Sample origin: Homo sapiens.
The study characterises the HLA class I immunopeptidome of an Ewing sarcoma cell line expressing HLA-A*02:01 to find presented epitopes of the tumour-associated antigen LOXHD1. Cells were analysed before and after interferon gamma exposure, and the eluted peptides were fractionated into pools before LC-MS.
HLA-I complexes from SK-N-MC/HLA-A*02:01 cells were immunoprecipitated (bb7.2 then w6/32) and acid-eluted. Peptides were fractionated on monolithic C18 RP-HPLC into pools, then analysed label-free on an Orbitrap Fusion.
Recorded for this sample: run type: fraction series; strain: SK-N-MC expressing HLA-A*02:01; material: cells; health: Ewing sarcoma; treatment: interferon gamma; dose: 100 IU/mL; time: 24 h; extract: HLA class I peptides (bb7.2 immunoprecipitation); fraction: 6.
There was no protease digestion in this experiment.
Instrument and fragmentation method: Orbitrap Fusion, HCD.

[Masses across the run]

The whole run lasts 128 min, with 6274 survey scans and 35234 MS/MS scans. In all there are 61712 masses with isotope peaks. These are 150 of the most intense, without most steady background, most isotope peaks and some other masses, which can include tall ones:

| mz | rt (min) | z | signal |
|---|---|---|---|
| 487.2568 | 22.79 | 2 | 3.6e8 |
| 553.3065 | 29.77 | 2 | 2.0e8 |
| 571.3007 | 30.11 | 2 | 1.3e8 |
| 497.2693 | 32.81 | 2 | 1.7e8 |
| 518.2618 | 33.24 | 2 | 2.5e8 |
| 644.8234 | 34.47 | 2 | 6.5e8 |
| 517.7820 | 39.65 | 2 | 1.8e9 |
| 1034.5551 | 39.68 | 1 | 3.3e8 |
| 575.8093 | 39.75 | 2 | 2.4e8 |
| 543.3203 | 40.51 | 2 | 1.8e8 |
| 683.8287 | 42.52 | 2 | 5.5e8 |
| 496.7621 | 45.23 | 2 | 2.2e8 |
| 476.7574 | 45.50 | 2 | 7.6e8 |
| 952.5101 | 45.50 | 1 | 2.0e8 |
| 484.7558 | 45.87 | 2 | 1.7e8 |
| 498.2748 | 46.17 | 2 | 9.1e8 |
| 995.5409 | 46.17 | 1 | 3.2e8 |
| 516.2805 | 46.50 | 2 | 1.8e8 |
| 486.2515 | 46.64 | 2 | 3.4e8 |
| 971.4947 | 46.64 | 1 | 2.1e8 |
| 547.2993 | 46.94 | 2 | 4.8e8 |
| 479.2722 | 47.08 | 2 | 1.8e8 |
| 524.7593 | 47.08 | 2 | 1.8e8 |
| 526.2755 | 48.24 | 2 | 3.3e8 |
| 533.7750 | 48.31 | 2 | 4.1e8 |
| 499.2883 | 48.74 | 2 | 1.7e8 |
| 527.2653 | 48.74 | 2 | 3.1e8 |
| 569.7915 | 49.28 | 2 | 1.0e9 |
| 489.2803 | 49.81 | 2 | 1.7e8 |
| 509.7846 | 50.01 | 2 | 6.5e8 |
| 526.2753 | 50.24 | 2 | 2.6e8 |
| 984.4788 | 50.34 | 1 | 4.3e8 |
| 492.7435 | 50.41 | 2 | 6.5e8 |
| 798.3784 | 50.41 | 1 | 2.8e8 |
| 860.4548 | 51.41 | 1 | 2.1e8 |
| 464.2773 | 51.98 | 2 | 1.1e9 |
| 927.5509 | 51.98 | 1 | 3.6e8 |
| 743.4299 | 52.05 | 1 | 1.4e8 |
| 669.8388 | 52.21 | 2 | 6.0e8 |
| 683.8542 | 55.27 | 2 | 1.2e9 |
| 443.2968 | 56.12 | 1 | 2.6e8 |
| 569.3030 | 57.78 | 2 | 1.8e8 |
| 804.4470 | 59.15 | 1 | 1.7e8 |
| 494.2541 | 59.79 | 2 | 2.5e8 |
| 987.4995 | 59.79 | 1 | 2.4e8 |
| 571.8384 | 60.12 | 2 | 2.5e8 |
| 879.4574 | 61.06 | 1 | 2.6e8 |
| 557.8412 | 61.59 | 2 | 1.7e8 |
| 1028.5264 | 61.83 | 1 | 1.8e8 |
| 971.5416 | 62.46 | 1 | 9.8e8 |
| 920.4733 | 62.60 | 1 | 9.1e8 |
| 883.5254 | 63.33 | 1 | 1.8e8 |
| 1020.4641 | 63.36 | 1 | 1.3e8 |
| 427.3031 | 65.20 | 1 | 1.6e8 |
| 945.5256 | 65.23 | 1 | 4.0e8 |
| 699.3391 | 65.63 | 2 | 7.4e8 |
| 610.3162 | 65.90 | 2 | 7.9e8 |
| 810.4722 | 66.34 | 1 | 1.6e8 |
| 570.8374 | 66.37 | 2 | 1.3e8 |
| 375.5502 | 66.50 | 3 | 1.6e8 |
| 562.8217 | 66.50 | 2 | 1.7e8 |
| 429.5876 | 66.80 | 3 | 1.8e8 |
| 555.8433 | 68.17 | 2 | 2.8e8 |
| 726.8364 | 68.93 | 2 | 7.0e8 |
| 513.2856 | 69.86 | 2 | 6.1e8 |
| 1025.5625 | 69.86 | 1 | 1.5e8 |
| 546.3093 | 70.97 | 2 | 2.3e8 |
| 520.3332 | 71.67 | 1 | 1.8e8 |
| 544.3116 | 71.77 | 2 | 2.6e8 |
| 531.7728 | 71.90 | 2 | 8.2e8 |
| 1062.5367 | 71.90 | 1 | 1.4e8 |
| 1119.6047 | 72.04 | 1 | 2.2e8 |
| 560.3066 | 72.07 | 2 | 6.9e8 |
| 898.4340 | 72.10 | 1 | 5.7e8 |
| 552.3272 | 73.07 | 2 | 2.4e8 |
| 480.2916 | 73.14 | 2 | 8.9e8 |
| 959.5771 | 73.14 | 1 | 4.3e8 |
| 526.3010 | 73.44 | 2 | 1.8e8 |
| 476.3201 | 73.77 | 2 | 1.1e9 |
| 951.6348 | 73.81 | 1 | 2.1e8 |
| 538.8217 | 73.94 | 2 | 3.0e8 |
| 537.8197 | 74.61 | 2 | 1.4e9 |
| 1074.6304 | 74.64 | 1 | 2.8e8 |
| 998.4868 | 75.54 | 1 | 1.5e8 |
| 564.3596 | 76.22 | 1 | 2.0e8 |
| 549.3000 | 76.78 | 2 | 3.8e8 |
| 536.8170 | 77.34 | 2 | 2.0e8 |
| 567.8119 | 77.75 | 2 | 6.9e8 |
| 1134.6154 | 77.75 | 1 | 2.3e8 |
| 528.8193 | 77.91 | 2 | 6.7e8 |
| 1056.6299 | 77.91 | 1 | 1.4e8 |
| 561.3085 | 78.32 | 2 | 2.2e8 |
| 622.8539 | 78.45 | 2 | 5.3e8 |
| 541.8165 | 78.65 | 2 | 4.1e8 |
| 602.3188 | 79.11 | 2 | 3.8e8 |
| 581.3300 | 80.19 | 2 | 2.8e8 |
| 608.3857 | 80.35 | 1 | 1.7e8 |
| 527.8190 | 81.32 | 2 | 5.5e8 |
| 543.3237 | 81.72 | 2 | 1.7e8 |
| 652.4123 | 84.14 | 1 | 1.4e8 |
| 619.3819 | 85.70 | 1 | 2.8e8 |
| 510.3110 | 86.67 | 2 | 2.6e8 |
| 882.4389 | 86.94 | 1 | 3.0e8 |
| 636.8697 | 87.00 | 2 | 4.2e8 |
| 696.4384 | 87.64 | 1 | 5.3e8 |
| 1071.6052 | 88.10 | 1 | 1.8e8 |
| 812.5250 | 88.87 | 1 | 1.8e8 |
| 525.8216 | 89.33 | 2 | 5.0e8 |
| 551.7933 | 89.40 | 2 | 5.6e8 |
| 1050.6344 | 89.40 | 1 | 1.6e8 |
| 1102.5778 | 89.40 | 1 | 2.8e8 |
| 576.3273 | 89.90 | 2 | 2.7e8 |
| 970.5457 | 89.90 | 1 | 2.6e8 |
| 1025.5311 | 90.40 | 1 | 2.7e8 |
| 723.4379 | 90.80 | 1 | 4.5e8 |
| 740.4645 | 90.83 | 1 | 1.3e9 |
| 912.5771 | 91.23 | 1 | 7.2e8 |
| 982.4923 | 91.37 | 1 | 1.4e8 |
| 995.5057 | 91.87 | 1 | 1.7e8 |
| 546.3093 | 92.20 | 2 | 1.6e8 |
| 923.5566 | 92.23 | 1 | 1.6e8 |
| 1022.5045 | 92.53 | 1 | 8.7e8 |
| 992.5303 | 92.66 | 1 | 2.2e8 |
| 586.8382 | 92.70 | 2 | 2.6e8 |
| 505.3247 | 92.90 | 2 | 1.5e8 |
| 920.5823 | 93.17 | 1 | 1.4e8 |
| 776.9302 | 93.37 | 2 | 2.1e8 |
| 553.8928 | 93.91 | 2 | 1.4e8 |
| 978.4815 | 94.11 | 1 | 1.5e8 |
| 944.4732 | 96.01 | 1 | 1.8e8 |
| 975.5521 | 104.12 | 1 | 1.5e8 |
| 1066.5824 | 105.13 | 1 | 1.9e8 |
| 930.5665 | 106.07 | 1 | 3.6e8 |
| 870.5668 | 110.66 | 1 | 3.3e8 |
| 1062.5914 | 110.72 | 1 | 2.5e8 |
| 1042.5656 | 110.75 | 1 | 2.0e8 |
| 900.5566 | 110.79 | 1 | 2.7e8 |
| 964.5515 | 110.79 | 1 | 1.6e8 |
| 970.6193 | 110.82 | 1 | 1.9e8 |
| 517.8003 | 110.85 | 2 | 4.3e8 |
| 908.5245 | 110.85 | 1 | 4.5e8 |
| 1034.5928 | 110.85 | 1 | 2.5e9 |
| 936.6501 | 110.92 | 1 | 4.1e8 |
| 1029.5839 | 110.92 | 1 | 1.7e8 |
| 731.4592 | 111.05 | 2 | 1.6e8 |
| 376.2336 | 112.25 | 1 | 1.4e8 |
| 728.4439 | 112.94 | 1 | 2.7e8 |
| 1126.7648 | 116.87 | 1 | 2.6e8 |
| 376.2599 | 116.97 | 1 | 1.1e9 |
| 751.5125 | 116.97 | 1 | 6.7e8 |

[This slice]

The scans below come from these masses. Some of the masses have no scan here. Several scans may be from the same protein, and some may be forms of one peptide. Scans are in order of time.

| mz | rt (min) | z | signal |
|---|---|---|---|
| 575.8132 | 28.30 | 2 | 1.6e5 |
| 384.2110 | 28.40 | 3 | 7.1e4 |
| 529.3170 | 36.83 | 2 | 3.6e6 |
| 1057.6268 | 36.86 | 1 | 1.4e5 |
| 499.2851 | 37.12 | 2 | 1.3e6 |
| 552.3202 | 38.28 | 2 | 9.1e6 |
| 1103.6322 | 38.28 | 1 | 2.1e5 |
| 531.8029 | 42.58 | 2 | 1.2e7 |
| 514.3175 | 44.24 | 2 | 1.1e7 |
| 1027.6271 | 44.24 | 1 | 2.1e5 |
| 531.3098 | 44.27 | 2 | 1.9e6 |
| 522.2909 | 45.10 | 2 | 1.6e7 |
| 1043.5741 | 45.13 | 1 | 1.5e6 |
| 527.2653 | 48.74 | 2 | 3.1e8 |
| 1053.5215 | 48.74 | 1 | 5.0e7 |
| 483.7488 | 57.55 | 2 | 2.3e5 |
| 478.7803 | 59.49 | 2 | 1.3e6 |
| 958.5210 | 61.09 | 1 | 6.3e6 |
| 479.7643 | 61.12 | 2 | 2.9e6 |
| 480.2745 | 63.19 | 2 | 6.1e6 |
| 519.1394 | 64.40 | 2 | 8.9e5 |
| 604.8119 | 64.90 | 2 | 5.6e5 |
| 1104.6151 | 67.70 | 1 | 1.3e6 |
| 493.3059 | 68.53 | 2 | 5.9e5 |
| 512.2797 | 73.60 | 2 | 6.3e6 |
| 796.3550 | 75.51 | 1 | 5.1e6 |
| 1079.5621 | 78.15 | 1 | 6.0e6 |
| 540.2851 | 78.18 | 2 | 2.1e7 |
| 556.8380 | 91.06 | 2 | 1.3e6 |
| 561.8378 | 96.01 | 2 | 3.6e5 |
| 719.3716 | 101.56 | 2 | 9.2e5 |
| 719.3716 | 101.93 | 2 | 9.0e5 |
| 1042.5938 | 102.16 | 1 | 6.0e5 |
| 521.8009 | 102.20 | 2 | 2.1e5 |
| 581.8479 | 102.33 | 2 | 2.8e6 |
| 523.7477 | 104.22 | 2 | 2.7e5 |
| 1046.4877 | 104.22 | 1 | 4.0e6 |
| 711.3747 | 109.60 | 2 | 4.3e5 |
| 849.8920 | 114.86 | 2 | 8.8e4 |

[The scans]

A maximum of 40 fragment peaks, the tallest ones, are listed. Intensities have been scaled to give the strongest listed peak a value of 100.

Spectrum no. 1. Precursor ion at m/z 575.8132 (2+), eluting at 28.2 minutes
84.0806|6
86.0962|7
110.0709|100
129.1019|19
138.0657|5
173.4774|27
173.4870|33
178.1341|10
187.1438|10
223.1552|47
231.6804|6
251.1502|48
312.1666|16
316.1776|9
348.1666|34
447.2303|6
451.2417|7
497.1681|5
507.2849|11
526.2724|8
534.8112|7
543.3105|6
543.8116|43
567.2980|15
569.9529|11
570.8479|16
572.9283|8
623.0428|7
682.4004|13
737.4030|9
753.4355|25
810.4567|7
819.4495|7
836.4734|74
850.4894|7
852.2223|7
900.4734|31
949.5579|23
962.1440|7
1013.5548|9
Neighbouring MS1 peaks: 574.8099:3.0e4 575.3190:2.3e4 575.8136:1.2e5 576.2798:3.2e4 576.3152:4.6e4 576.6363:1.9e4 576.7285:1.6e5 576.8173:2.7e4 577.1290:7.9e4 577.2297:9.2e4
Leading candidate: HLM[Oxidation]AITRHGV
Probability: 99%
From: DNA-directed RNA polymerase II subunit RPB1 (POLR2A, P24928)
Peaks accounted for: imm L/I = 86.0962, imm H = 110.0709, a2 = 223.1552, b2 = 251.1502, y3 = 312.1666, y4-NH3 = 451.2417, y9++ = 507.2849, precursor-CH4SO++ = 543.8116, precursor-NH3++ = 567.2980, y6 = 682.4004, y7 = 753.4355, y8-CH4SO = 836.4734, y8 = 900.4734, y9-CH4SO = 949.5579, y9 = 1013.5548

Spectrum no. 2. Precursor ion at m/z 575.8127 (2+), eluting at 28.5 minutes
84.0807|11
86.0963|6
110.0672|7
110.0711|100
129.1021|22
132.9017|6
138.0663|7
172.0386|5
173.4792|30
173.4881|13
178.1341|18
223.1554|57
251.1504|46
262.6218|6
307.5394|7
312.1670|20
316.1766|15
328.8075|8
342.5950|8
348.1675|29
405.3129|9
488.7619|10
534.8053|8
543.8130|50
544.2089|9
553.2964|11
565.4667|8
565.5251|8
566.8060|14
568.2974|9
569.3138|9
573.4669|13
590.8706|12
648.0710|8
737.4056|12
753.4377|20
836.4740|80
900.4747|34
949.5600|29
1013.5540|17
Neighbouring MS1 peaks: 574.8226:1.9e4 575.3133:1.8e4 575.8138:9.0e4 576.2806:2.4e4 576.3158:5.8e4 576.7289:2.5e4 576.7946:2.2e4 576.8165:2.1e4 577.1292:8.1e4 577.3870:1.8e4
Same precursor as scan 1 and at about the same time. The peaks in common include scan 1's b2, y3, y7, y8 and y9.
Leading candidate: HLM[Oxidation]AITRHGV
Probability: 99%
From: DNA-directed RNA polymerase II subunit RPB1 (POLR2A, P24928)
Peaks accounted for: imm L/I = 86.0963, imm H = 110.0711, a2 = 223.1554, b2 = 251.1504, y3 = 312.1670, b8++ = 488.7619, precursor-CH4SO++ = 543.8130, precursor-H2O++ = 566.8060, y5 = 569.3138, y7 = 753.4377, y8-CH4SO = 836.4740, y8 = 900.4747, y9-CH4SO = 949.5600, y9 = 1013.5540

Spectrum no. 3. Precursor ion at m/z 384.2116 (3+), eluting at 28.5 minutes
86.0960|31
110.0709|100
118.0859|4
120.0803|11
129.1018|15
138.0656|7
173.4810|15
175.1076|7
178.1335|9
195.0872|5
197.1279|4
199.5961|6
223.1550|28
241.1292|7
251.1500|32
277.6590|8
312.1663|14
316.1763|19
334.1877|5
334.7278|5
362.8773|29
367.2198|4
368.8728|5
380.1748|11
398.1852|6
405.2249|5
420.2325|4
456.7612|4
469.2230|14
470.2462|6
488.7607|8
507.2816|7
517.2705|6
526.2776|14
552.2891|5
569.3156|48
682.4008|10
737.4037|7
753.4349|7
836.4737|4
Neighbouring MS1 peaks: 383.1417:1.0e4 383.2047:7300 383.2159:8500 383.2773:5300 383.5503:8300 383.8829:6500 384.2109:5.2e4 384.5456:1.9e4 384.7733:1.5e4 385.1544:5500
Same neutral mass as scan 1, at another charge and at about the same time. Shared peaks include scan 1's b2, y3, y6, y7 and y9++.
Leading candidate: HLM[Oxidation]AITRHGV
Probability: 99%
From: DNA-directed RNA polymerase II subunit RPB1 (POLR2A, P24928)
Peaks accounted for: imm L/I = 86.0960, imm H = 110.0709, y1 = 118.0859, y2 = 175.1076, HG internal = 195.0872, b3++ = 199.5961, a2 = 223.1550, b2 = 251.1500, y3 = 312.1663, b3-CH4SO = 334.1877, precursor-CH4SO+++ = 362.8773, b3-H2O = 380.1748, b3 = 398.1852, b4-CH4SO = 405.2249, b7++ = 420.2325, b4 = 469.2230, b8++ = 488.7607, y9++ = 507.2816, b9++ = 517.2705, y5-NH3 = 552.2891, y5 = 569.3156, y6 = 682.4008, y7 = 753.4349, y8-CH4SO = 836.4737

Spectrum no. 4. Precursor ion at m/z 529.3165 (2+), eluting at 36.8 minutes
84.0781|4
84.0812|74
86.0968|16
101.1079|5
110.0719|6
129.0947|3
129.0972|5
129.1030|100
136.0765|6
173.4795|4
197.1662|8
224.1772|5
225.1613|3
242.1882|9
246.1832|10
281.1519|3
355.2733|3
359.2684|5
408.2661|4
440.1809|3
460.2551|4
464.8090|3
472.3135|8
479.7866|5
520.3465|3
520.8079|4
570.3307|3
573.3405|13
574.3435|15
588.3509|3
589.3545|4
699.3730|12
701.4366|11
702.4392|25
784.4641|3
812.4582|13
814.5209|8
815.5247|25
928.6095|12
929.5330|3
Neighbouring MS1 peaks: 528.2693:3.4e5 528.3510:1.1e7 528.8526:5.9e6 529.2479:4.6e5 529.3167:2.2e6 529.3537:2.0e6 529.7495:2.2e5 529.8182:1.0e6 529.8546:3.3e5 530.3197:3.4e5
Leading candidate: KLQEAEIKV
Probability: 95%
From: CAP-Gly domain-containing linker protein 1 (CLIP1, P30622)
Peaks accounted for: imm K-NH3 = 84.0812, imm L/I = 86.0968, a1 = 101.1079, b2-H2O = 224.1772, b2-NH3 = 225.1613, b2 = 242.1882, y2 = 246.1832, y3 = 359.2684, precursor-NH3++ = 520.8079, b5 = 570.3307, b6 = 699.3730, a7 = 784.4641, b7 = 812.4582, y8 = 929.5330
Likely interfering peptide: KLIKGVERL [z=2] - b3 = 355.2733, y5 = 573.3405, y6 = 701.4366, y7 = 814.5209

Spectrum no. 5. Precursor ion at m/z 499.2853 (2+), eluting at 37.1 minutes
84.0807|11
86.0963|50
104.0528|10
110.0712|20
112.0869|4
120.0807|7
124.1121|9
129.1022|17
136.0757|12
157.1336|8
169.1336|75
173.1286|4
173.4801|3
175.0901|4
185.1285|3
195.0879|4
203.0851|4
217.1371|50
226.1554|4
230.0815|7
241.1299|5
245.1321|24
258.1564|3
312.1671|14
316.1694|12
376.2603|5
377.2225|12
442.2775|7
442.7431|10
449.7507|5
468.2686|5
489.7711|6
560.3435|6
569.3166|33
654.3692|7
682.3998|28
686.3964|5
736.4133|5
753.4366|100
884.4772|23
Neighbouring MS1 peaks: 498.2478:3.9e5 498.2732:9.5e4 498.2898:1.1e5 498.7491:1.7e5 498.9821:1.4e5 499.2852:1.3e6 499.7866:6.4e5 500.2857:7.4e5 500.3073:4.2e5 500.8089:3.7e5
Compared with scan 2, this peptide measures about 153.05 Da lighter. Recurring here: that scan's y3, y5 and y7.
Leading candidate: LMAITRHGV
Probability: 99%
From: DNA-directed RNA polymerase II subunit RPB1 (POLR2A, P24928)
Peaks accounted for: imm L/I = 86.0963, imm M = 104.0528, imm H = 110.0712, imm R-NH3 = 112.0869, AI-CO internal = 157.1336, MA-CO internal = 175.0901, AI internal = 185.1285, HG internal = 195.0879, MA internal = 203.0851, a2 = 217.1371, b2 = 245.1321, TR internal = 258.1564, y3 = 312.1671, b3 = 316.1694, y7++ = 377.2225, AITR internal = 442.2775, y8++ = 442.7431, y4 = 468.2686, y5 = 569.3166, y6 = 682.3998, b6 = 686.3964, y7-NH3 = 736.4133, y7 = 753.4366, y8 = 884.4772

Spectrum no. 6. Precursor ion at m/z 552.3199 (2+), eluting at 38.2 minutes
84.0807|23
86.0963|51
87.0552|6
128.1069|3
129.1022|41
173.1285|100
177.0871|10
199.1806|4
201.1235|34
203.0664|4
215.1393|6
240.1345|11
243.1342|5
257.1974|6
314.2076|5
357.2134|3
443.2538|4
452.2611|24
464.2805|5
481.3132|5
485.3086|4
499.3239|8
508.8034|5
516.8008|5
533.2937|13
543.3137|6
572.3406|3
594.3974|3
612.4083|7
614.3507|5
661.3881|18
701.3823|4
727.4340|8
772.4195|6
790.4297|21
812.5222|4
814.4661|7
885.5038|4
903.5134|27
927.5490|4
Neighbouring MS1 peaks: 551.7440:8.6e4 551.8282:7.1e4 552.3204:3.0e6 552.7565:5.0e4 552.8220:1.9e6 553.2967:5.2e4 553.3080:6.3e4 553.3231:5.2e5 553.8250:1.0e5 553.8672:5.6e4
Leading candidate: SLLEKKLDSA
Probability: 99%
From: Dynactin subunit 1 (DCTN1, Q14203)
Peaks accounted for: imm K-NH3 = 84.0807, imm L/I = 86.0963, a2 = 173.1285, y2 = 177.0871, b2 = 201.1235, DS internal = 203.0664, LE-CO internal = 215.1393, LE internal = 243.1342, KK internal = 257.1974, b3 = 314.2076, KLD internal = 357.2134, b4 = 443.2538, y8++ = 452.2611, b8++ = 464.2805, KKLD internal = 485.3086, LEKK internal = 499.3239, y9++ = 508.8034, y5 = 533.2937, precursor-H2O++ = 543.3137, y6 = 661.3881, y7-H2O = 772.4195, y7 = 790.4297, b7 = 812.5222, y8-H2O = 885.5038, y8 = 903.5134, b8 = 927.5490

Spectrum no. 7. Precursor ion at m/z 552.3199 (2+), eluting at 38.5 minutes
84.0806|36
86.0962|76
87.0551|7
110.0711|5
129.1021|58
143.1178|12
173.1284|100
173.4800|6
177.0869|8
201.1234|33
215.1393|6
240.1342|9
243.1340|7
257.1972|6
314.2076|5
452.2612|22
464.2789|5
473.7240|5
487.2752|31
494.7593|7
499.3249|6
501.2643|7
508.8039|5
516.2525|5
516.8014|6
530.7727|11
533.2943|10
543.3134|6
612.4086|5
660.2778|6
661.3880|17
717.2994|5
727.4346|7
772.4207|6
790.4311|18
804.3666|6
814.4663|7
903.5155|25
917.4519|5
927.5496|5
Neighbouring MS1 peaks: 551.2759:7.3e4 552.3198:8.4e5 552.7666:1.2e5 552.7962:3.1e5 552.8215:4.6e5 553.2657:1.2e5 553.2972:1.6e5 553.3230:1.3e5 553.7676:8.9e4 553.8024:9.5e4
The same precursor as scan 6 and at about the same time. The peaks in common include scan 6's b8++, y2, y5, y6, y7, y8, y8++ and y9++.
Leading candidate: SLLEKKLDSA
Probability: 98%
From: Dynactin subunit 1 (DCTN1, Q14203)
Peaks accounted for: imm K-NH3 = 84.0806, imm L/I = 86.0962, a2 = 173.1284, y2 = 177.0869, b2 = 201.1234, LE-CO internal = 215.1393, LE internal = 243.1340, KK internal = 257.1972, b3 = 314.2076, y8++ = 452.2612, b8++ = 464.2789, LEKK internal = 499.3249, y9++ = 508.8039, y5 = 533.2943, precursor-H2O++ = 543.3134, y6 = 661.3880, y7-H2O = 772.4207, y7 = 790.4311, y8 = 903.5155, b8 = 927.5496

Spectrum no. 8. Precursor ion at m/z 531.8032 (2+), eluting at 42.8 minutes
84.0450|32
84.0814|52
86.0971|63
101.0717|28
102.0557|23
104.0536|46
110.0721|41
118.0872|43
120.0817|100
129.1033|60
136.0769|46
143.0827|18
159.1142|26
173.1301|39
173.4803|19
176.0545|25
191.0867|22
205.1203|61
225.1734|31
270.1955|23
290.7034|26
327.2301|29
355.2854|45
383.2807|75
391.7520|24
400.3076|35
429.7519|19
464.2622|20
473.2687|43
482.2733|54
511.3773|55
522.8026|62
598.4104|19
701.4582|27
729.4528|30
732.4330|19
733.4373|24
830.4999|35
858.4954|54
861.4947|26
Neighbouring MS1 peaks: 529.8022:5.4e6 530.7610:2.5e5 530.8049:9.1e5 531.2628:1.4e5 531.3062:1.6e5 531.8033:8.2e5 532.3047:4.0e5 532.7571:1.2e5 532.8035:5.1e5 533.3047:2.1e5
Leading candidate: RLIKSMESV
Probability: 99%
From: DNA-directed RNA polymerase II subunit RPB1 (POLR2A, P24928)
Peaks accounted for: imm E-H2O = 84.0450, imm K-NH3 = 84.0814, imm L/I = 86.0971, imm E = 102.0557, imm M = 104.0536, y1 = 118.0872, y2 = 205.1203, b2 = 270.1955, b5-H2O++ = 290.7034, a3 = 355.2854, b3 = 383.2807, b7++ = 429.7519, b8-H2O++ = 464.2622, b8++ = 473.2687, b4 = 511.3773, precursor-H2O++ = 522.8026, b5 = 598.4104, a6 = 701.4582, b6 = 729.4528, a7 = 830.4999, b7 = 858.4954

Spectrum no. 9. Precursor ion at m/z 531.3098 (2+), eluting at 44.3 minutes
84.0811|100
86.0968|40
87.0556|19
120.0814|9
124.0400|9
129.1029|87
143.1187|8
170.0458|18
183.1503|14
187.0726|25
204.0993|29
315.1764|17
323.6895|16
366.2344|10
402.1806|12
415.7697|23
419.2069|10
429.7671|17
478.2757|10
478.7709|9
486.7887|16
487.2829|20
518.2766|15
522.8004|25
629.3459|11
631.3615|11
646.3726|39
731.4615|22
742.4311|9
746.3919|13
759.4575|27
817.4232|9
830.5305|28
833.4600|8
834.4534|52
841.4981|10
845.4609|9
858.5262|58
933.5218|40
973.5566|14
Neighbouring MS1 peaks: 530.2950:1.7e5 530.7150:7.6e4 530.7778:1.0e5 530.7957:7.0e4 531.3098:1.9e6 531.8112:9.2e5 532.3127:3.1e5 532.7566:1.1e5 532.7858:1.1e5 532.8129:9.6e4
Leading candidate: KVFRDIVNA
Probability: 99%
From: Protein MON2 homolog (MON2, Q7Z3U7)
Peaks accounted for: imm K-NH3 = 84.0811, imm L/I = 86.0968, imm N = 87.0556, imm F = 120.0814, y2-NH3 = 187.0726, y2 = 204.0993, b5-NH3++ = 315.1764, b5++ = 323.6895, FRD internal = 419.2069, b7++ = 429.7671, b8-NH3++ = 478.2757, b8++ = 486.7887, VFRD internal = 518.2766, precursor-NH3++ = 522.8004, b5-NH3 = 629.3459, b5 = 646.3726, a6 = 731.4615, b6-NH3 = 742.4311, b6 = 759.4575, y7-NH3 = 817.4232, a7 = 830.5305, y7 = 834.4534, b7-NH3 = 841.4981, b7 = 858.5262, y8 = 933.5218

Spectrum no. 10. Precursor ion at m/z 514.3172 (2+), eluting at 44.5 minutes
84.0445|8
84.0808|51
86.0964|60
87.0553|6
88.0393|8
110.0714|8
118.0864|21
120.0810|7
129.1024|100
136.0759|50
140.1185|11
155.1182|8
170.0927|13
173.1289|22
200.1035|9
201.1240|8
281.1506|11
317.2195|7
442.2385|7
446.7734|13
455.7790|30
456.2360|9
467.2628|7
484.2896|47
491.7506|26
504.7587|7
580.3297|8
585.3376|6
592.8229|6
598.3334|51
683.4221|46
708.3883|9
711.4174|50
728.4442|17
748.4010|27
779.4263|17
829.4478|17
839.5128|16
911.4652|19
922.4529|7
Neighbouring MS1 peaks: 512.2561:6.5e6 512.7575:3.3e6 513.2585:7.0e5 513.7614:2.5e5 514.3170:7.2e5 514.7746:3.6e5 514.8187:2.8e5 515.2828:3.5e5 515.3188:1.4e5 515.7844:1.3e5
Leading candidate: RVLDNIKAV
Probability: 99%
From: DNA-directed RNA polymerase III subunit RPC1 (POLR3A, O14802)
Peaks accounted for: imm K-NH3 = 84.0808, imm L/I = 86.0964, imm N = 87.0553, imm D = 88.0393, y1 = 118.0864, y3 = 317.2195, b8-H2O++ = 446.7734, b8++ = 455.7790, b4-NH3 = 467.2628, b4 = 484.2896, b5 = 598.3334, a6 = 683.4221, b6 = 711.4174, b7 = 839.5128

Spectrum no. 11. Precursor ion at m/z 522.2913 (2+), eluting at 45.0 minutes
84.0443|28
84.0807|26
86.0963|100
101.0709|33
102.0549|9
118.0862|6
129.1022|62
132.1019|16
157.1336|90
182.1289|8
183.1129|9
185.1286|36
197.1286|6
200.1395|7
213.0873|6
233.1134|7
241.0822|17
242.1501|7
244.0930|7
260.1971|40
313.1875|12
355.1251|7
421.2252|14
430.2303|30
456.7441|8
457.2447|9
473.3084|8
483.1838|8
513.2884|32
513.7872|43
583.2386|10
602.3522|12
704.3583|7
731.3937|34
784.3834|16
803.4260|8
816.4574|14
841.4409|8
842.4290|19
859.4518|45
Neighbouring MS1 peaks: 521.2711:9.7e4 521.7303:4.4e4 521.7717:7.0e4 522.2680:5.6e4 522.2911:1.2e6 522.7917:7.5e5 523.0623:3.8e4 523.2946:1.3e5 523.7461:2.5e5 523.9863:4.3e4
Leading candidate: ALQEENVKL
Probability: 99%
From: CAP-Gly domain-containing linker protein 1 (CLIP1, P30622)
Peaks accounted for: imm E-H2O = 84.0443, imm K-NH3 = 84.0807, imm L/I = 86.0963, imm Q = 101.0709, imm E = 102.0549, y1 = 132.1019, a2 = 157.1336, b2 = 185.1286, LQ internal = 242.1501, EN internal = 244.0930, y2 = 260.1971, b3 = 313.1875, y7-H2O++ = 421.2252, y7++ = 430.2303, b8++ = 456.7441, b8++ 13C = 457.2447, y4 = 473.3084, precursor-H2O++ = 513.2884, y5 = 602.3522, y6 = 731.3937, b7 = 784.3834, y7-H2O = 841.4409, y7-NH3 = 842.4290, y7 = 859.4518

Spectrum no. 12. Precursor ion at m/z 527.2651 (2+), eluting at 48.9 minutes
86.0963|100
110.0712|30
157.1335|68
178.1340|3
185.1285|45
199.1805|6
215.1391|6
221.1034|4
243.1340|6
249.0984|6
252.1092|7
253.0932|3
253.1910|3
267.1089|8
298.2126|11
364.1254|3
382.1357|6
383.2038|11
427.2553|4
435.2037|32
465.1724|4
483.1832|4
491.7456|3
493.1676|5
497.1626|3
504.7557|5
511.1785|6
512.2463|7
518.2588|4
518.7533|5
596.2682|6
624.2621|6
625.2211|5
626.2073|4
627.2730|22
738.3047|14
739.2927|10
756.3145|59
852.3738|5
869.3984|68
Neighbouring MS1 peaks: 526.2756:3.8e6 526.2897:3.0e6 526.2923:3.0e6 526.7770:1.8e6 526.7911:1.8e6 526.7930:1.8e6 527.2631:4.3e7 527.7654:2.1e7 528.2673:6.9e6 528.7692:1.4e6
Leading candidate: ALIEDEHNL
Probability: 99%
From: Coiled-coil domain-containing protein 14 (CCDC14, Q49A88)
Peaks accounted for: imm L/I = 86.0963, imm H = 110.0712, a2 = 157.1335, b2 = 185.1285, IE-CO internal = 215.1391, IE internal = 243.1340, EH-H2O internal = 249.0984, HN internal = 252.1092, EH internal = 267.1089, b3 = 298.2126, DEH-H2O internal = 364.1254, DEH internal = 382.1357, y3 = 383.2038, b4 = 427.2553, y7++ = 435.2037, y8++ = 491.7456, EDEH internal = 511.1785, y4 = 512.2463, precursor-H2O++ = 518.2588, precursor-NH3++ = 518.7533, y5 = 627.2730, y6-H2O = 738.3047, y6-NH3 = 739.2927, y6 = 756.3145, y7-NH3 = 852.3738, y7 = 869.3984

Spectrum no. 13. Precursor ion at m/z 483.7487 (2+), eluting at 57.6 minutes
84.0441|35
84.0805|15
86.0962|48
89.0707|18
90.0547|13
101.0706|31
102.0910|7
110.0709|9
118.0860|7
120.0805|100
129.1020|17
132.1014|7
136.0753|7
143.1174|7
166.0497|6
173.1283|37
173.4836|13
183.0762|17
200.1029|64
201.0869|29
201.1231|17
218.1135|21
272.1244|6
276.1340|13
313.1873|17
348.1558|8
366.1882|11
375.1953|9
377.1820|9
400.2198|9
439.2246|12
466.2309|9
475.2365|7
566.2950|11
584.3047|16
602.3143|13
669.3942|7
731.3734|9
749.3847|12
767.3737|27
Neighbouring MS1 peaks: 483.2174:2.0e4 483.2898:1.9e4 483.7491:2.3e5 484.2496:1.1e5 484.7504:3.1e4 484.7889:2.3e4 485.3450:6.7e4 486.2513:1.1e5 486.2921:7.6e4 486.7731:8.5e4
Leading candidate: AQLSTTFQA
Probability: 99%
From: Guanylate-binding protein 5 (GBP5, Q96PP8)
Peaks accounted for: imm Q-NH3 = 84.0441, imm L/I = 86.0962, y1 = 90.0547, imm Q = 101.0706, imm F = 120.0805, LS-CO internal = 173.1283, b2-NH3 = 183.0762, b2 = 200.1029, y2-NH3 = 201.0869, LS internal = 201.1231, y2 = 218.1135, FQ internal = 276.1340, b3 = 313.1873, y3-NH3 = 348.1558, TFQ internal = 377.1820, b4 = 400.2198, y4 = 466.2309, precursor-NH3++ = 475.2365, b6-H2O = 584.3047, b6 = 602.3143, b7-H2O = 731.3734, b7 = 749.3847

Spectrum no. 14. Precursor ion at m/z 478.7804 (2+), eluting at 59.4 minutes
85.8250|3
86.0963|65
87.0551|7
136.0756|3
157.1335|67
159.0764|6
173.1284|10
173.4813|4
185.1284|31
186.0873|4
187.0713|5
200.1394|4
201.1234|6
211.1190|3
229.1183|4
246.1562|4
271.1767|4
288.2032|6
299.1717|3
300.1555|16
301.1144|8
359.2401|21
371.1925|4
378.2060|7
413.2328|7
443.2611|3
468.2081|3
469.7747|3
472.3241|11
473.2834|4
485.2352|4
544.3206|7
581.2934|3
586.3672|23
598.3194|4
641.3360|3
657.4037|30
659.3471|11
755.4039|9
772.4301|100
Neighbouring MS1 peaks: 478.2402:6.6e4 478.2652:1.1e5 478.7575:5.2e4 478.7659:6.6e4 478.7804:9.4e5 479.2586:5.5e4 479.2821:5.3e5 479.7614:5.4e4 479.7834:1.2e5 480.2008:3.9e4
Leading candidate: ALDANIARL
Probability: 99%
From: Coiled-coil domain-containing protein 14 (CCDC14, Q49A88)
Peaks accounted for: imm L/I = 86.0963, imm N = 87.0551, a2 = 157.1335, DA-CO internal = 159.0764, b2 = 185.1284, AN internal = 186.0873, DA internal = 187.0713, LD-CO internal = 201.1234, LD internal = 229.1183, y2-NH3 = 271.1767, y2 = 288.2032, ANI internal = 299.1717, b3 = 300.1555, DAN internal = 301.1144, y3 = 359.2401, b4 = 371.1925, y7-NH3++ = 378.2060, b8++ = 413.2328, y8++ = 443.2611, b5-NH3 = 468.2081, precursor-H2O++ = 469.7747, y4 = 472.3241, b5 = 485.2352, b6-NH3 = 581.2934, y5 = 586.3672, b6 = 598.3194, y6 = 657.4037, y7-NH3 = 755.4039, y7 = 772.4301

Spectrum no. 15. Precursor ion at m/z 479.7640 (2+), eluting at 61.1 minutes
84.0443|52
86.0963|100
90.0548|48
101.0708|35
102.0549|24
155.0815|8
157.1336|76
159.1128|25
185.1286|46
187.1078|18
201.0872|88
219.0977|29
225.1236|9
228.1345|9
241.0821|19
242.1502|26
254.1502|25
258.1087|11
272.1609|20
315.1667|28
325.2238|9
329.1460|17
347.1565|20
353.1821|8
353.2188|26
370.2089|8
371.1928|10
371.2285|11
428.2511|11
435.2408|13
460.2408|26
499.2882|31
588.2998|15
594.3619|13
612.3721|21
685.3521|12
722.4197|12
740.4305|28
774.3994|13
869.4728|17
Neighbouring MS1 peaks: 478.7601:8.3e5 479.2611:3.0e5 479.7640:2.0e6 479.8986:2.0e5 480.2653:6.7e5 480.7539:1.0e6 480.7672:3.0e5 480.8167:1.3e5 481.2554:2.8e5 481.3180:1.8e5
Leading candidate: ALSVQLQEA
Probability: 99%
From: Sharpin (SHARPIN, Q9H0F6)
Peaks accounted for: imm E-H2O = 84.0443, imm L/I = 86.0963, y1 = 90.0548, imm Q = 101.0708, imm E = 102.0549, a2 = 157.1336, SV-CO internal = 159.1128, b2 = 185.1286, SV internal = 187.1078, y2-H2O = 201.0872, y2 = 219.0977, VQ internal = 228.1345, QL internal = 242.1502, b3-H2O = 254.1502, QE internal = 258.1087, b3 = 272.1609, SVQ internal = 315.1667, y3-H2O = 329.1460, y3 = 347.1565, LQE-H2O internal = 353.1821, b4-H2O = 353.2188, QLQ internal = 370.2089, LQE internal = 371.1928, b4 = 371.2285, LSVQ internal = 428.2511, y4 = 460.2408, b5 = 499.2882, y5 = 588.2998, b6-H2O = 594.3619, b6 = 612.3721, b7-H2O = 722.4197, b7 = 740.4305, y7 = 774.3994, b8 = 869.4728

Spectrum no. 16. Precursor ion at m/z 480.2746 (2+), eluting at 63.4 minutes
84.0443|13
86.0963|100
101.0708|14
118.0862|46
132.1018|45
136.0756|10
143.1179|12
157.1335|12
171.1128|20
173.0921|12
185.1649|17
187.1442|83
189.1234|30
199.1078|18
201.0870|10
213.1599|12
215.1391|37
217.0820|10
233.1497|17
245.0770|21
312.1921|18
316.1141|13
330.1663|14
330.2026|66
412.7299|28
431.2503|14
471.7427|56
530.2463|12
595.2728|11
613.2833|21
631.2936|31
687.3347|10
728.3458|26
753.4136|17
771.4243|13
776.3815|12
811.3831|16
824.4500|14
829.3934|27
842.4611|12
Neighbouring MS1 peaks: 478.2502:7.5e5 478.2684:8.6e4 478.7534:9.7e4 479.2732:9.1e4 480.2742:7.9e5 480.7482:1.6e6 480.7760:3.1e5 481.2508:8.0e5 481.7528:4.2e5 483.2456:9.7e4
Leading candidate: IVQDTLTAV
Probability: 80%
Alternatives: TIDVAAVTAV (5%); none of these (15%)
The fragments do not clearly separate these candidates.
From: DNA-directed RNA polymerase II subunit RPB1 (POLR2A, P24928), if the peptide is right
Peaks accounted for under the best match: imm Q-NH3 = 84.0443, imm L/I = 86.0963, imm Q = 101.0708, y1 = 118.0862, y2-H2O = 171.1128, a2 = 185.1649, y2 = 189.1234, b2 = 213.1599, b7-H2O = 753.4136, b7 = 771.4243, b8-H2O = 824.4500, b8 = 842.4611
Likely interfering peptide: TLDEATPTL [z=2] - y1 = 132.1018, b2 = 215.1391, y2 = 233.1497, b3 = 330.1663, y3 = 330.2026, y4 = 431.2503, b5 = 530.2463, b6 = 631.2936, b7 = 728.3458, b8 = 829.3934

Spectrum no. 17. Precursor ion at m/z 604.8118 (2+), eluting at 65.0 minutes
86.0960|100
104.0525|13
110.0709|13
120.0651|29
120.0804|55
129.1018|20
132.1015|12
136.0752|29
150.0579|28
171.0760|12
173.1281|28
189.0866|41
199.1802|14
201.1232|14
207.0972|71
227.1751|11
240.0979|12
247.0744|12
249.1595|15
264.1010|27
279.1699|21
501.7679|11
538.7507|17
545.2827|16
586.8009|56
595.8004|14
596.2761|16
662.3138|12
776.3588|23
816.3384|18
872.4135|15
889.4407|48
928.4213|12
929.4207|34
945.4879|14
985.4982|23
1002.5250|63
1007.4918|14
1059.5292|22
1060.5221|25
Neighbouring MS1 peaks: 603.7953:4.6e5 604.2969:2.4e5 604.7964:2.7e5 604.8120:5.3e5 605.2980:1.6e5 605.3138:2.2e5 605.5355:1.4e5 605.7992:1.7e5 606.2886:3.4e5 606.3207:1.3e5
Leading candidate: YLQQENLIST
Probability: 99%
From: Protein NPAT (NPAT, Q14207)
Peaks accounted for: imm L/I = 86.0960, y1 = 120.0651, imm Y = 136.0752, IS-CO internal = 173.1281, y2-H2O = 189.0866, LI-CO internal = 199.1802, IS internal = 201.1232, y2 = 207.0972, LI internal = 227.1751, a2 = 249.1595, precursor-H2O++ = 595.8004, b5 = 662.3138, b6 = 776.3588, b7-NH3 = 872.4135, b7 = 889.4407, b8-NH3 = 985.4982, b8 = 1002.5250

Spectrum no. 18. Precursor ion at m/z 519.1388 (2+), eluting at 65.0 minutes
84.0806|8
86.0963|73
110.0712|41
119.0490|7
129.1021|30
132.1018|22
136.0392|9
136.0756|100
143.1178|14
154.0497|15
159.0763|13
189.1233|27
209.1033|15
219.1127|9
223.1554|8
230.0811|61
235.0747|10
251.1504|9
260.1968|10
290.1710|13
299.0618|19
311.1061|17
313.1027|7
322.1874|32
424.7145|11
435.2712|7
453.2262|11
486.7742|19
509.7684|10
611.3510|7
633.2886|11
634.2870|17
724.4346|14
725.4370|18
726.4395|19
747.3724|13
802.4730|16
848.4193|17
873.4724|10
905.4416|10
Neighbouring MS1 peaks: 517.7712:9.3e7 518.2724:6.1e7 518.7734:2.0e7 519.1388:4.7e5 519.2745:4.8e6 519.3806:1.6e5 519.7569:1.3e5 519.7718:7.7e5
Leading candidate: none found

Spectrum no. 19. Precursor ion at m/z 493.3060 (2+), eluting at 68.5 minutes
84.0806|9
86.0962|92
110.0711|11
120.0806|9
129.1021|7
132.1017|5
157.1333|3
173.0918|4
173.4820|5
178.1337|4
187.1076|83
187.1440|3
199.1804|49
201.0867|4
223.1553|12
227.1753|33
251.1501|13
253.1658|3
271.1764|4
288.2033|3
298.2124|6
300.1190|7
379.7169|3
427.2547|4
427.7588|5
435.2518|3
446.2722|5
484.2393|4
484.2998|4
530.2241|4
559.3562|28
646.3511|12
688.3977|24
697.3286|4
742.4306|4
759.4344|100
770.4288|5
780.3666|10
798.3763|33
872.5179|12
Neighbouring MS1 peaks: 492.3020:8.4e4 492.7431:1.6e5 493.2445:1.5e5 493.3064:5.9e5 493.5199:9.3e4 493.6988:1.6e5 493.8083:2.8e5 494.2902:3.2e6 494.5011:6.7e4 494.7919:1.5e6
Leading candidate: LLAEGTLRL
Probability: 99%
From: AP-5 complex subunit sigma-1 (AP5S1, Q9NUS5)
Peaks accounted for: imm L/I = 86.0962, y1 = 132.1017, AE-CO internal = 173.0918, a2 = 199.1804, AE internal = 201.0867, b2 = 227.1753, y2-NH3 = 271.1764, y2 = 288.2033, b3 = 298.2124, b4 = 427.2547, b8++ = 427.7588, precursor-H2O++ = 484.2998, y5 = 559.3562, y6 = 688.3977, y7 = 759.4344, y8 = 872.5179

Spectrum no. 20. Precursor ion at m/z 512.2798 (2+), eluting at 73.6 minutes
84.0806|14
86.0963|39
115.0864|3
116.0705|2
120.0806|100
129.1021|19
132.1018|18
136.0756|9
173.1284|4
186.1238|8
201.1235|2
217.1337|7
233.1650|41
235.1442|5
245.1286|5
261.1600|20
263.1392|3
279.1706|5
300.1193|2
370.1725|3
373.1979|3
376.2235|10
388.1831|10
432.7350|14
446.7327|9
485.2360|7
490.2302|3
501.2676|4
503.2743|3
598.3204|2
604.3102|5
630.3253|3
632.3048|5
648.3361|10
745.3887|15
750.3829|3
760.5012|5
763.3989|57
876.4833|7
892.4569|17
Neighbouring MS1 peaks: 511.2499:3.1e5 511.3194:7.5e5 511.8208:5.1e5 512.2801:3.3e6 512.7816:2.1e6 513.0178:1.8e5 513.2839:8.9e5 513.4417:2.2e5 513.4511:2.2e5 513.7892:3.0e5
Leading candidate: FLGKSDPFL
Probability: 90%
Alternatives: LFGKSDPFL (10%)
The fragments do not clearly separate these candidates.
From: Copine-1 (CPNE1, Q99829)
Peaks accounted for under the best match: imm K-NH3 = 84.0806, imm L/I = 86.0963, imm F = 120.0806, y1 = 132.1018, GK internal = 186.1238, PF-CO internal = 217.1337, a2 = 233.1650, PF internal = 245.1286, b2 = 261.1600, y2 = 279.1706, SDP internal = 300.1193, b7++ = 373.1979, y3 = 376.2235, GKSD internal = 388.1831, b8++ = 446.7327, precursor-H2O++ = 503.2743, b6-H2O = 630.3253, b6 = 648.3361, b7 = 745.3887, y7 = 763.3989, y8 = 876.4833, b8 = 892.4569

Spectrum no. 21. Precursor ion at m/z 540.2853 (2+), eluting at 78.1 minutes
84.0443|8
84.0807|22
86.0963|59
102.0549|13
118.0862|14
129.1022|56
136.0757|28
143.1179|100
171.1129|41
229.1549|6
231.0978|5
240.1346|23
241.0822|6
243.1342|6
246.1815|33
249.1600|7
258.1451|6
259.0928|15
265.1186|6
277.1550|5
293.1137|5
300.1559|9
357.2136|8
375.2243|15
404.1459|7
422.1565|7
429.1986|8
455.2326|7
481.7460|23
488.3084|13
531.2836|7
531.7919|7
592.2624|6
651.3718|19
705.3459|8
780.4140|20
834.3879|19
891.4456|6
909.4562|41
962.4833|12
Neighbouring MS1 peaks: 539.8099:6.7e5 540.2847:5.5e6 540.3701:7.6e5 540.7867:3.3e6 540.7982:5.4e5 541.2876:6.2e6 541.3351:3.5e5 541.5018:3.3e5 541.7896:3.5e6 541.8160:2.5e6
Leading candidate: GLEEYLEKV
Probability: 99%
From: Sorting nexin-27 (SNX27, Q96L92)
Peaks accounted for: imm E-H2O = 84.0443, imm K-NH3 = 84.0807, imm L/I = 86.0963, imm E = 102.0549, y1 = 118.0862, imm Y = 136.0757, a2 = 143.1179, b2 = 171.1129, y2-NH3 = 229.1549, EE-CO internal = 231.0978, EK-H2O internal = 240.1346, EE-H2O internal = 241.0822, LE internal = 243.1342, y2 = 246.1815, YL-CO internal = 249.1600, EK internal = 258.1451, EE internal = 259.0928, EY-CO internal = 265.1186, YL internal = 277.1550, EY internal = 293.1137, b3 = 300.1559, y3-H2O = 357.2136, y3 = 375.2243, EEY-H2O internal = 404.1459, EEY internal = 422.1565, b4 = 429.1986, y7++ = 455.2326, b8++ = 481.7460, y4 = 488.3084, precursor-H2O++ = 531.2836, b5 = 592.2624, y5 = 651.3718, b6 = 705.3459, y6 = 780.4140, b7 = 834.3879, y7-H2O = 891.4456, y7 = 909.4562, b8 = 962.4833

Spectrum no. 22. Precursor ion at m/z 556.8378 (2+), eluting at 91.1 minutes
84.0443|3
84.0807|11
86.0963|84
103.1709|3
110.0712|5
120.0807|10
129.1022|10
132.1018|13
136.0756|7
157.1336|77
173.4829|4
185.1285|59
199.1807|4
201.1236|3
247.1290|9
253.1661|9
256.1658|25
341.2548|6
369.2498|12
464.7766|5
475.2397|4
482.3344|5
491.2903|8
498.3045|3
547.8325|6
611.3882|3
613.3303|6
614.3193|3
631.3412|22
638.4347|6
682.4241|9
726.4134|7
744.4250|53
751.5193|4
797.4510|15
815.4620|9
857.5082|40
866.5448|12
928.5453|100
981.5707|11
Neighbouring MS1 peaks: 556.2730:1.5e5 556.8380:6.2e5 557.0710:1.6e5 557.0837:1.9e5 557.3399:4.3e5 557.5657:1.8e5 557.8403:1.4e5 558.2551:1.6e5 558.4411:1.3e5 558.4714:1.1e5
Leading candidate: ALALIRLDDL
Probability: 99%
From: RNA-binding protein PNO1 (PNO1, Q9NRX1)
Peaks accounted for: imm L/I = 86.0963, y1 = 132.1018, a2 = 157.1336, b2 = 185.1285, y2 = 247.1290, b3 = 256.1658, a4 = 341.2548, b4 = 369.2498, y8++ = 464.7766, y4 = 475.2397, b5 = 482.3344, b9++ = 491.2903, IRLD internal = 498.3045, precursor-H2O++ = 547.8325, y5-H2O = 613.3303, y5-NH3 = 614.3193, y5 = 631.3412, b6 = 638.4347, y6-H2O = 726.4134, y6 = 744.4250, b7 = 751.5193, y7 = 857.5082, b8 = 866.5448, y8 = 928.5453, b9 = 981.5707

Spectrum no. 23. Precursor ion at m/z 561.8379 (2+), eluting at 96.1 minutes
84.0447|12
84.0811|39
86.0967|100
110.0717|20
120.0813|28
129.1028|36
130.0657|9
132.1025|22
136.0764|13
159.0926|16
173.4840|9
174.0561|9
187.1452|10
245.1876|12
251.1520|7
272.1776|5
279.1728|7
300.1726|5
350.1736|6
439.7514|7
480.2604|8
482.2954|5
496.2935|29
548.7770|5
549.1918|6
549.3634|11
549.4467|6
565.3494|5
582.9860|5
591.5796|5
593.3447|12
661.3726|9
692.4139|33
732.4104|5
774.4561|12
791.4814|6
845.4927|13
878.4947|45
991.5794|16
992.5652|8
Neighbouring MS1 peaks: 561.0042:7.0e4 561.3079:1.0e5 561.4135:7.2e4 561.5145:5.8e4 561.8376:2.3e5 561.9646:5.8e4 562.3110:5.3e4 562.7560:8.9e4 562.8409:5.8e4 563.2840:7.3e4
Leading candidate: TLQHLVWIL
Probability: 99%
From: Protein MON2 homolog (MON2, Q7Z3U7)
Peaks accounted for: imm Q-NH3 = 84.0447, imm L/I = 86.0967, imm H = 110.0717, y1 = 132.1025, imm W = 159.0926, a2 = 187.1452, y2 = 245.1876, HL internal = 251.1520, WI-CO internal = 272.1776, WI internal = 300.1726, b7++ = 439.7514, b4 = 480.2604, b8++ = 496.2935, a5 = 565.3494, b5 = 593.3447, b6 = 692.4139, b7 = 878.4947, b8 = 991.5794

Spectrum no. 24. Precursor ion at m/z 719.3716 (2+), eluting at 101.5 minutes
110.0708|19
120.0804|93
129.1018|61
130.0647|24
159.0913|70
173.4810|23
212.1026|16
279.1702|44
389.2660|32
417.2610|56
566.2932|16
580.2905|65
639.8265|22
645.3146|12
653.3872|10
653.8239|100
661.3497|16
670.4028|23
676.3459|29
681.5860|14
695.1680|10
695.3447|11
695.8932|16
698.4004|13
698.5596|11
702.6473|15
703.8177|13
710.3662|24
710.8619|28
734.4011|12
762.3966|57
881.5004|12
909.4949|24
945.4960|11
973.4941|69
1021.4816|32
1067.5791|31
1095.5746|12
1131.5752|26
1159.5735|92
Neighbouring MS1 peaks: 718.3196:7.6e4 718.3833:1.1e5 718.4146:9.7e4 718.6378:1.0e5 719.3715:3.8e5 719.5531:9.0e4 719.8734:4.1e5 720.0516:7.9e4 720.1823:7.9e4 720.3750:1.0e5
Leading candidate: RLFPM[Oxidation]TPNWFL
Probability: 99%
From: Transmembrane protein 41A (TMEM41A, Q96HV5)
Peaks accounted for: imm F = 120.0804, imm W = 159.0913, PN internal = 212.1026, y2 = 279.1702, a3 = 389.2660, b3 = 417.2610, b9++ = 580.2905, b10-NH3++ = 645.3146, b10++ = 653.8239, b5 = 661.3497, y5 = 676.3459, b6-CH4SO = 698.4004, precursor-H2O++ = 710.3662, precursor-NH3++ = 710.8619, a6 = 734.4011, b6 = 762.3966, b8-CH4SO = 909.4949, a8 = 945.4960, b8 = 973.4941, y8 = 1021.4816, b9-CH4SO = 1095.5746, a9 = 1131.5752, b9 = 1159.5735

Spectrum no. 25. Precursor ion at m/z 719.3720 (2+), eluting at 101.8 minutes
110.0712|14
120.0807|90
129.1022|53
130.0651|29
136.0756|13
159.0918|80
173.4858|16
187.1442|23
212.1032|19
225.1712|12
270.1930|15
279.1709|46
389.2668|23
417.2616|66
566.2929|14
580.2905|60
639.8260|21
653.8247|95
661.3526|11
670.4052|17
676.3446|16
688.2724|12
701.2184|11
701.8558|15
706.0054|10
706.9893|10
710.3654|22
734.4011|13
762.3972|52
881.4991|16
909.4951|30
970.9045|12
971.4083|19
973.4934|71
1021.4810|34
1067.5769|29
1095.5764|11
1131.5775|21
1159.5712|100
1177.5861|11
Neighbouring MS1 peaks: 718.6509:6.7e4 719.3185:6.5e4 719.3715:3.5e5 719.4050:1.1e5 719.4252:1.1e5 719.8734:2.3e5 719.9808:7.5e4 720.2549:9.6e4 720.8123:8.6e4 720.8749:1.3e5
The same precursor as scan 24 and at about the same time. Recurring here: scan 24's b6, b8, b9, b9++, b10++, y2, y5 and y8.
Leading candidate: RLFPM[Oxidation]TPNWFL
Probability: 99%
From: Transmembrane protein 41A (TMEM41A, Q96HV5)
Peaks accounted for: imm F = 120.0807, imm W = 159.0918, PN internal = 212.1032, b2 = 270.1930, y2 = 279.1709, a3 = 389.2668, b3 = 417.2616, b9++ = 580.2905, b10++ = 653.8247, b5 = 661.3526, y5 = 676.3446, precursor-H2O++ = 710.3654, a6 = 734.4011, b6 = 762.3972, b8-CH4SO = 909.4951, b8 = 973.4934, y8 = 1021.4810, b9-CH4SO = 1095.5764, a9 = 1131.5775, b9 = 1159.5712

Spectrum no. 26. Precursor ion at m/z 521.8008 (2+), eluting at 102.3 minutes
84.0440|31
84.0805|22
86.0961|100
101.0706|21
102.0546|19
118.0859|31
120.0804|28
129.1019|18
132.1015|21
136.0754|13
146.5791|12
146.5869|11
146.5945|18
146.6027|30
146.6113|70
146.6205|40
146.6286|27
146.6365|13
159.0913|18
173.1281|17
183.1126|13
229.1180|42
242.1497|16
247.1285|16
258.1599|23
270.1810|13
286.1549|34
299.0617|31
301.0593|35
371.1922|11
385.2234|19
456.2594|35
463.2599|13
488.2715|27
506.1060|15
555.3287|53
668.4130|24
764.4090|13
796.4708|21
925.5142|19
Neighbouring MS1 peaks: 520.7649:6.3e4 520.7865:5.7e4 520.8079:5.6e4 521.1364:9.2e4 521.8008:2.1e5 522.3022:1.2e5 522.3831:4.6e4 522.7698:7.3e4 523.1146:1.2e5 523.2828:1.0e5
Leading candidate: WVVAVLQEV
Probability: 99%
From: Dynactin subunit 1 (DCTN1, Q14203)
Peaks accounted for: imm E-H2O = 84.0440, imm L/I = 86.0961, imm Q = 101.0706, imm E = 102.0546, y1 = 118.0859, imm W = 159.0913, y2-H2O = 229.1180, LQ internal = 242.1497, y2 = 247.1285, a2 = 258.1599, VVA internal = 270.1810, b2 = 286.1549, LQE internal = 371.1922, b3 = 385.2234, b4 = 456.2594, y4 = 488.2715, b5 = 555.3287, b6 = 668.4130, b7 = 796.4708, b8 = 925.5142

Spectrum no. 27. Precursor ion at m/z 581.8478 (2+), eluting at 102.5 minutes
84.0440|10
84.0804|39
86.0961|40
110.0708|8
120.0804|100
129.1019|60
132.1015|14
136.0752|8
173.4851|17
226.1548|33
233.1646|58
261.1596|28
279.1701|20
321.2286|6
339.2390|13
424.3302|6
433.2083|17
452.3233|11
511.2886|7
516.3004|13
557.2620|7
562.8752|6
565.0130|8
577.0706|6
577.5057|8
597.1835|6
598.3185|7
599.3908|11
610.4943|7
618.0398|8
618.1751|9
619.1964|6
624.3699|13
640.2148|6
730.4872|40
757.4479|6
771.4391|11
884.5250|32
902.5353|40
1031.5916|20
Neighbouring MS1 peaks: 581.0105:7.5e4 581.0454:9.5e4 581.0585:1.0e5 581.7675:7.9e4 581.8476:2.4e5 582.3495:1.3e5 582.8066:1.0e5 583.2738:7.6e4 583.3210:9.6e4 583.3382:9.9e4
Leading candidate: FLGDPKILFL
Probability: 98%
From: Glucose-6-phosphatase 3 (G6PC3, Q9BUM1)
Peaks accounted for: imm K-NH3 = 84.0804, imm L/I = 86.0961, imm F = 120.0804, y1 = 132.1015, PK internal = 226.1548, a2 = 233.1646, b2 = 261.1596, y2 = 279.1701, PKI internal = 339.2390, b4 = 433.2083, PKIL internal = 452.3233, b9++ = 516.3004, PKILF internal = 599.3908, y6 = 730.4872, b7 = 771.4391, b8 = 884.5250, y8 = 902.5353, b9 = 1031.5916

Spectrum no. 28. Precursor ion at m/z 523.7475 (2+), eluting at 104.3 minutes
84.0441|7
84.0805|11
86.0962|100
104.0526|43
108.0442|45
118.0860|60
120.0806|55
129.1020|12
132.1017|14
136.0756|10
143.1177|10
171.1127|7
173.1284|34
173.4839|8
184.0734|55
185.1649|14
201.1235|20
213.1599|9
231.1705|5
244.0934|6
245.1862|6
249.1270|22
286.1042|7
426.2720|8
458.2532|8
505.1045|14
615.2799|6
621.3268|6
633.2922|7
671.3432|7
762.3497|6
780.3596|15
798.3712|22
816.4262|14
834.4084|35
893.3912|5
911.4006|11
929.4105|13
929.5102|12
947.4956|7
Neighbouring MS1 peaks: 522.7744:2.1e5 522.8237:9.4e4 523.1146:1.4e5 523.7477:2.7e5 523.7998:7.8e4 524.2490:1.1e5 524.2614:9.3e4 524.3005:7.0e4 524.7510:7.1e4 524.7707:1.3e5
Leading candidate: SLSESFFMV
Probability: 90%
From: Protein phosphatase Slingshot homolog 1 (SSH1, Q8WYL5)
Peaks accounted for: imm E-H2O = 84.0441, imm L/I = 86.0962, imm M = 104.0526, y1 = 118.0860, imm F = 120.0806, a2 = 173.1284, b2 = 201.1235, y2 = 249.1270, b6-H2O = 633.2922, b7-H2O = 780.3596, b7 = 798.3712, b8-H2O = 911.4006, b8 = 929.4105

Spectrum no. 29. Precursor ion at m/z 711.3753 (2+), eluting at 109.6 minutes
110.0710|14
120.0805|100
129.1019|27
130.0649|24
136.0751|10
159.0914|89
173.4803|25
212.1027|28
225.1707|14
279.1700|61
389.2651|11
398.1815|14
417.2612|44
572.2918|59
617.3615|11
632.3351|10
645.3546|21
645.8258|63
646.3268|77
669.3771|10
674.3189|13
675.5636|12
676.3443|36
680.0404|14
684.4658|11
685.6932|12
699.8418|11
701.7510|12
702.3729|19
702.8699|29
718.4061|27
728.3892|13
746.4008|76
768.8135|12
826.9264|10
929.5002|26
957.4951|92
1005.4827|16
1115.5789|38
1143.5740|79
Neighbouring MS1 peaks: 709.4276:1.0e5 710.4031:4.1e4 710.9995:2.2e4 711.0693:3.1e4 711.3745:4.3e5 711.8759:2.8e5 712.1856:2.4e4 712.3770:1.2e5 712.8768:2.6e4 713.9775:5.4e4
Against scan 24, the neutral mass is about 15.99 Da lighter. The peaks in common include scan 24's b3, y2 and y5. Shifted by that mass, divided by the ion's charge: scan 24's b5 to 645.3546, b6 to 746.4008, b8 to 957.4951, b9 to 1143.5740, b9++ to 572.2918.
Leading candidate: RLFPMTPNWFL
Probability: 99%
From: Transmembrane protein 41A (TMEM41A, Q96HV5)
Peaks accounted for: imm F = 120.0805, imm W = 159.0914, PN internal = 212.1027, y2 = 279.1700, a3 = 389.2651, PNW internal = 398.1815, b3 = 417.2612, b9++ = 572.2918, a5 = 617.3615, b5 = 645.3546, b10++ = 645.8258, b10++ 13C = 646.3268, y5 = 676.3443, precursor-H2O++ = 702.3729, precursor-H2O++ 13C = 702.8699, a6 = 718.4061, b6-H2O = 728.3892, b6 = 746.4008, a8 = 929.5002, b8 = 957.4951, y8 = 1005.4827, a9 = 1115.5789, b9 = 1143.5740

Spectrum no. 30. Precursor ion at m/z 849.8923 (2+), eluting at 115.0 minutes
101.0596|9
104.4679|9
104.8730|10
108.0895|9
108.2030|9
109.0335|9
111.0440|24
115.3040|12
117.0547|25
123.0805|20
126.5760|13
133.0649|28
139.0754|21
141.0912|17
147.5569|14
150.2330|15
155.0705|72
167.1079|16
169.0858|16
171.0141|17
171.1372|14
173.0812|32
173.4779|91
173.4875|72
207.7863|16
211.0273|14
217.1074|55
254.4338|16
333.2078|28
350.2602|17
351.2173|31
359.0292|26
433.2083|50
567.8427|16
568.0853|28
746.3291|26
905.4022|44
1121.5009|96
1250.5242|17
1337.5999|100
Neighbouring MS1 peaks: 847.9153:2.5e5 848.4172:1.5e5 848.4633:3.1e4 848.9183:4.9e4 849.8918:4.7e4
Leading candidate: unknown

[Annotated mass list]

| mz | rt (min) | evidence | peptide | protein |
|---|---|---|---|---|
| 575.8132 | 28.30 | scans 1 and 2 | HLM[Oxidation]AITRHGV | POLR2A |
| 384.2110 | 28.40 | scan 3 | HLM[Oxidation]AITRHGV | POLR2A |
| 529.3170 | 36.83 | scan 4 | KLQEAEIKV | CLIP1 |
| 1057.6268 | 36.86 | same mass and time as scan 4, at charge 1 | KLQEAEIKV | CLIP1 |
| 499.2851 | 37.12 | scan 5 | LMAITRHGV | POLR2A |
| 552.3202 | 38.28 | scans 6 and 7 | SLLEKKLDSA | DCTN1 |
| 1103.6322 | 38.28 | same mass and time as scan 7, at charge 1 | SLLEKKLDSA | DCTN1 |
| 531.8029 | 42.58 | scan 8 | RLIKSMESV | POLR2A |
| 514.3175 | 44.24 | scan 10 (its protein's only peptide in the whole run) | RVLDNIKAV | POLR3A (rests on one peptide) |
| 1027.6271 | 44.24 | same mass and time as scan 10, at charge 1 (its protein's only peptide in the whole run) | RVLDNIKAV | POLR3A (rests on one peptide) |
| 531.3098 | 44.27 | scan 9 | KVFRDIVNA | MON2 |
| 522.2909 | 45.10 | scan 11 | ALQEENVKL | CLIP1 |
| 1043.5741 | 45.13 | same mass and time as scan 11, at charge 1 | ALQEENVKL | CLIP1 |
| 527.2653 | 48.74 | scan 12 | ALIEDEHNL | CCDC14 |
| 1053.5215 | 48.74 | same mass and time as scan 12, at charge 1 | ALIEDEHNL | CCDC14 |
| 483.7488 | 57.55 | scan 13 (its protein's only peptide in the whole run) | AQLSTTFQA | GBP5 (rests on one peptide) |
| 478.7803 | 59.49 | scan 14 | ALDANIARL | CCDC14 |
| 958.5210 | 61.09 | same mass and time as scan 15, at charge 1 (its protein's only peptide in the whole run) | ALSVQLQEA | SHARPIN (rests on one peptide) |
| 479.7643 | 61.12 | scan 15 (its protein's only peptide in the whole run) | ALSVQLQEA | SHARPIN (rests on one peptide) |
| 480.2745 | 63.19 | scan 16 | IVQDTLTAV (uncertain) | POLR2A, if the peptide is right |
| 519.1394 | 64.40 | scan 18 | unknown | - |
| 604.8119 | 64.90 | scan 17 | YLQQENLIST | NPAT |
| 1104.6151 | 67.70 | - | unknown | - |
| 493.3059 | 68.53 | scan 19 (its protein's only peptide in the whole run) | LLAEGTLRL | AP5S1 (rests on one peptide) |
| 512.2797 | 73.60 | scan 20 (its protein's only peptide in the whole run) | FLGKSDPFL | CPNE1 (rests on one peptide) |
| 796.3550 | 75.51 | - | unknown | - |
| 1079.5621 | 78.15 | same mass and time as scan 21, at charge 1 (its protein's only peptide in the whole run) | GLEEYLEKV | SNX27 (rests on one peptide) |
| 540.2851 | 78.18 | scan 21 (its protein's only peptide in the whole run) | GLEEYLEKV | SNX27 (rests on one peptide) |
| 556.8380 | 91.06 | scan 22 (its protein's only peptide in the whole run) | ALALIRLDDL | PNO1 (rests on one peptide) |
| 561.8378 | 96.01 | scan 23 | TLQHLVWIL | MON2 |
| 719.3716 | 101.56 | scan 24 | RLFPM[Oxidation]TPNWFL | TMEM41A |
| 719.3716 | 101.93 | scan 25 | RLFPM[Oxidation]TPNWFL | TMEM41A |
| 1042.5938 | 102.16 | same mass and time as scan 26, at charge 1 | WVVAVLQEV | DCTN1 |
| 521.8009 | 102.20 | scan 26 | WVVAVLQEV | DCTN1 |
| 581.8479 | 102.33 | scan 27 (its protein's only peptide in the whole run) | FLGDPKILFL | G6PC3 (rests on one peptide) |
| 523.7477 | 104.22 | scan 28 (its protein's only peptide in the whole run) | SLSESFFMV | SSH1 (rests on one peptide) |
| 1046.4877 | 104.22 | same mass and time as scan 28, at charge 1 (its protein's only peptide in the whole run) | SLSESFFMV | SSH1 (rests on one peptide) |
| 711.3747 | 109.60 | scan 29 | RLFPMTPNWFL | TMEM41A |
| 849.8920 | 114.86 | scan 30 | unknown | - |

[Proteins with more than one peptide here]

- Scans 1, 2, 3, 5 and 8: 3 peptides of DNA-directed RNA polymerase II subunit RPB1 (POLR2A, P24928). These scans cover residues 863-871 and 1410-1419 of its 1970 residues. Scan 16 may belong here too.
- Scans 4 and 11: 2 peptides of CAP-Gly domain-containing linker protein 1 (CLIP1, P30622). These scans cover residues 734-742 and 1174-1182 of its 1438 residues.
- Scans 6, 7 and 26: 2 peptides of Dynactin subunit 1 (DCTN1, Q14203). These scans cover residues 836-844 and 974-983 of its 1278 residues.
- Scans 9 and 23: 2 peptides of Protein MON2 homolog (MON2, Q7Z3U7). These scans cover residues 384-392 and 704-712 of its 1717 residues.
- Scans 12 and 14: 2 peptides of Coiled-coil domain-containing protein 14 (CCDC14, Q49A88). These scans cover residues 766-774 and 934-942 of its 953 residues.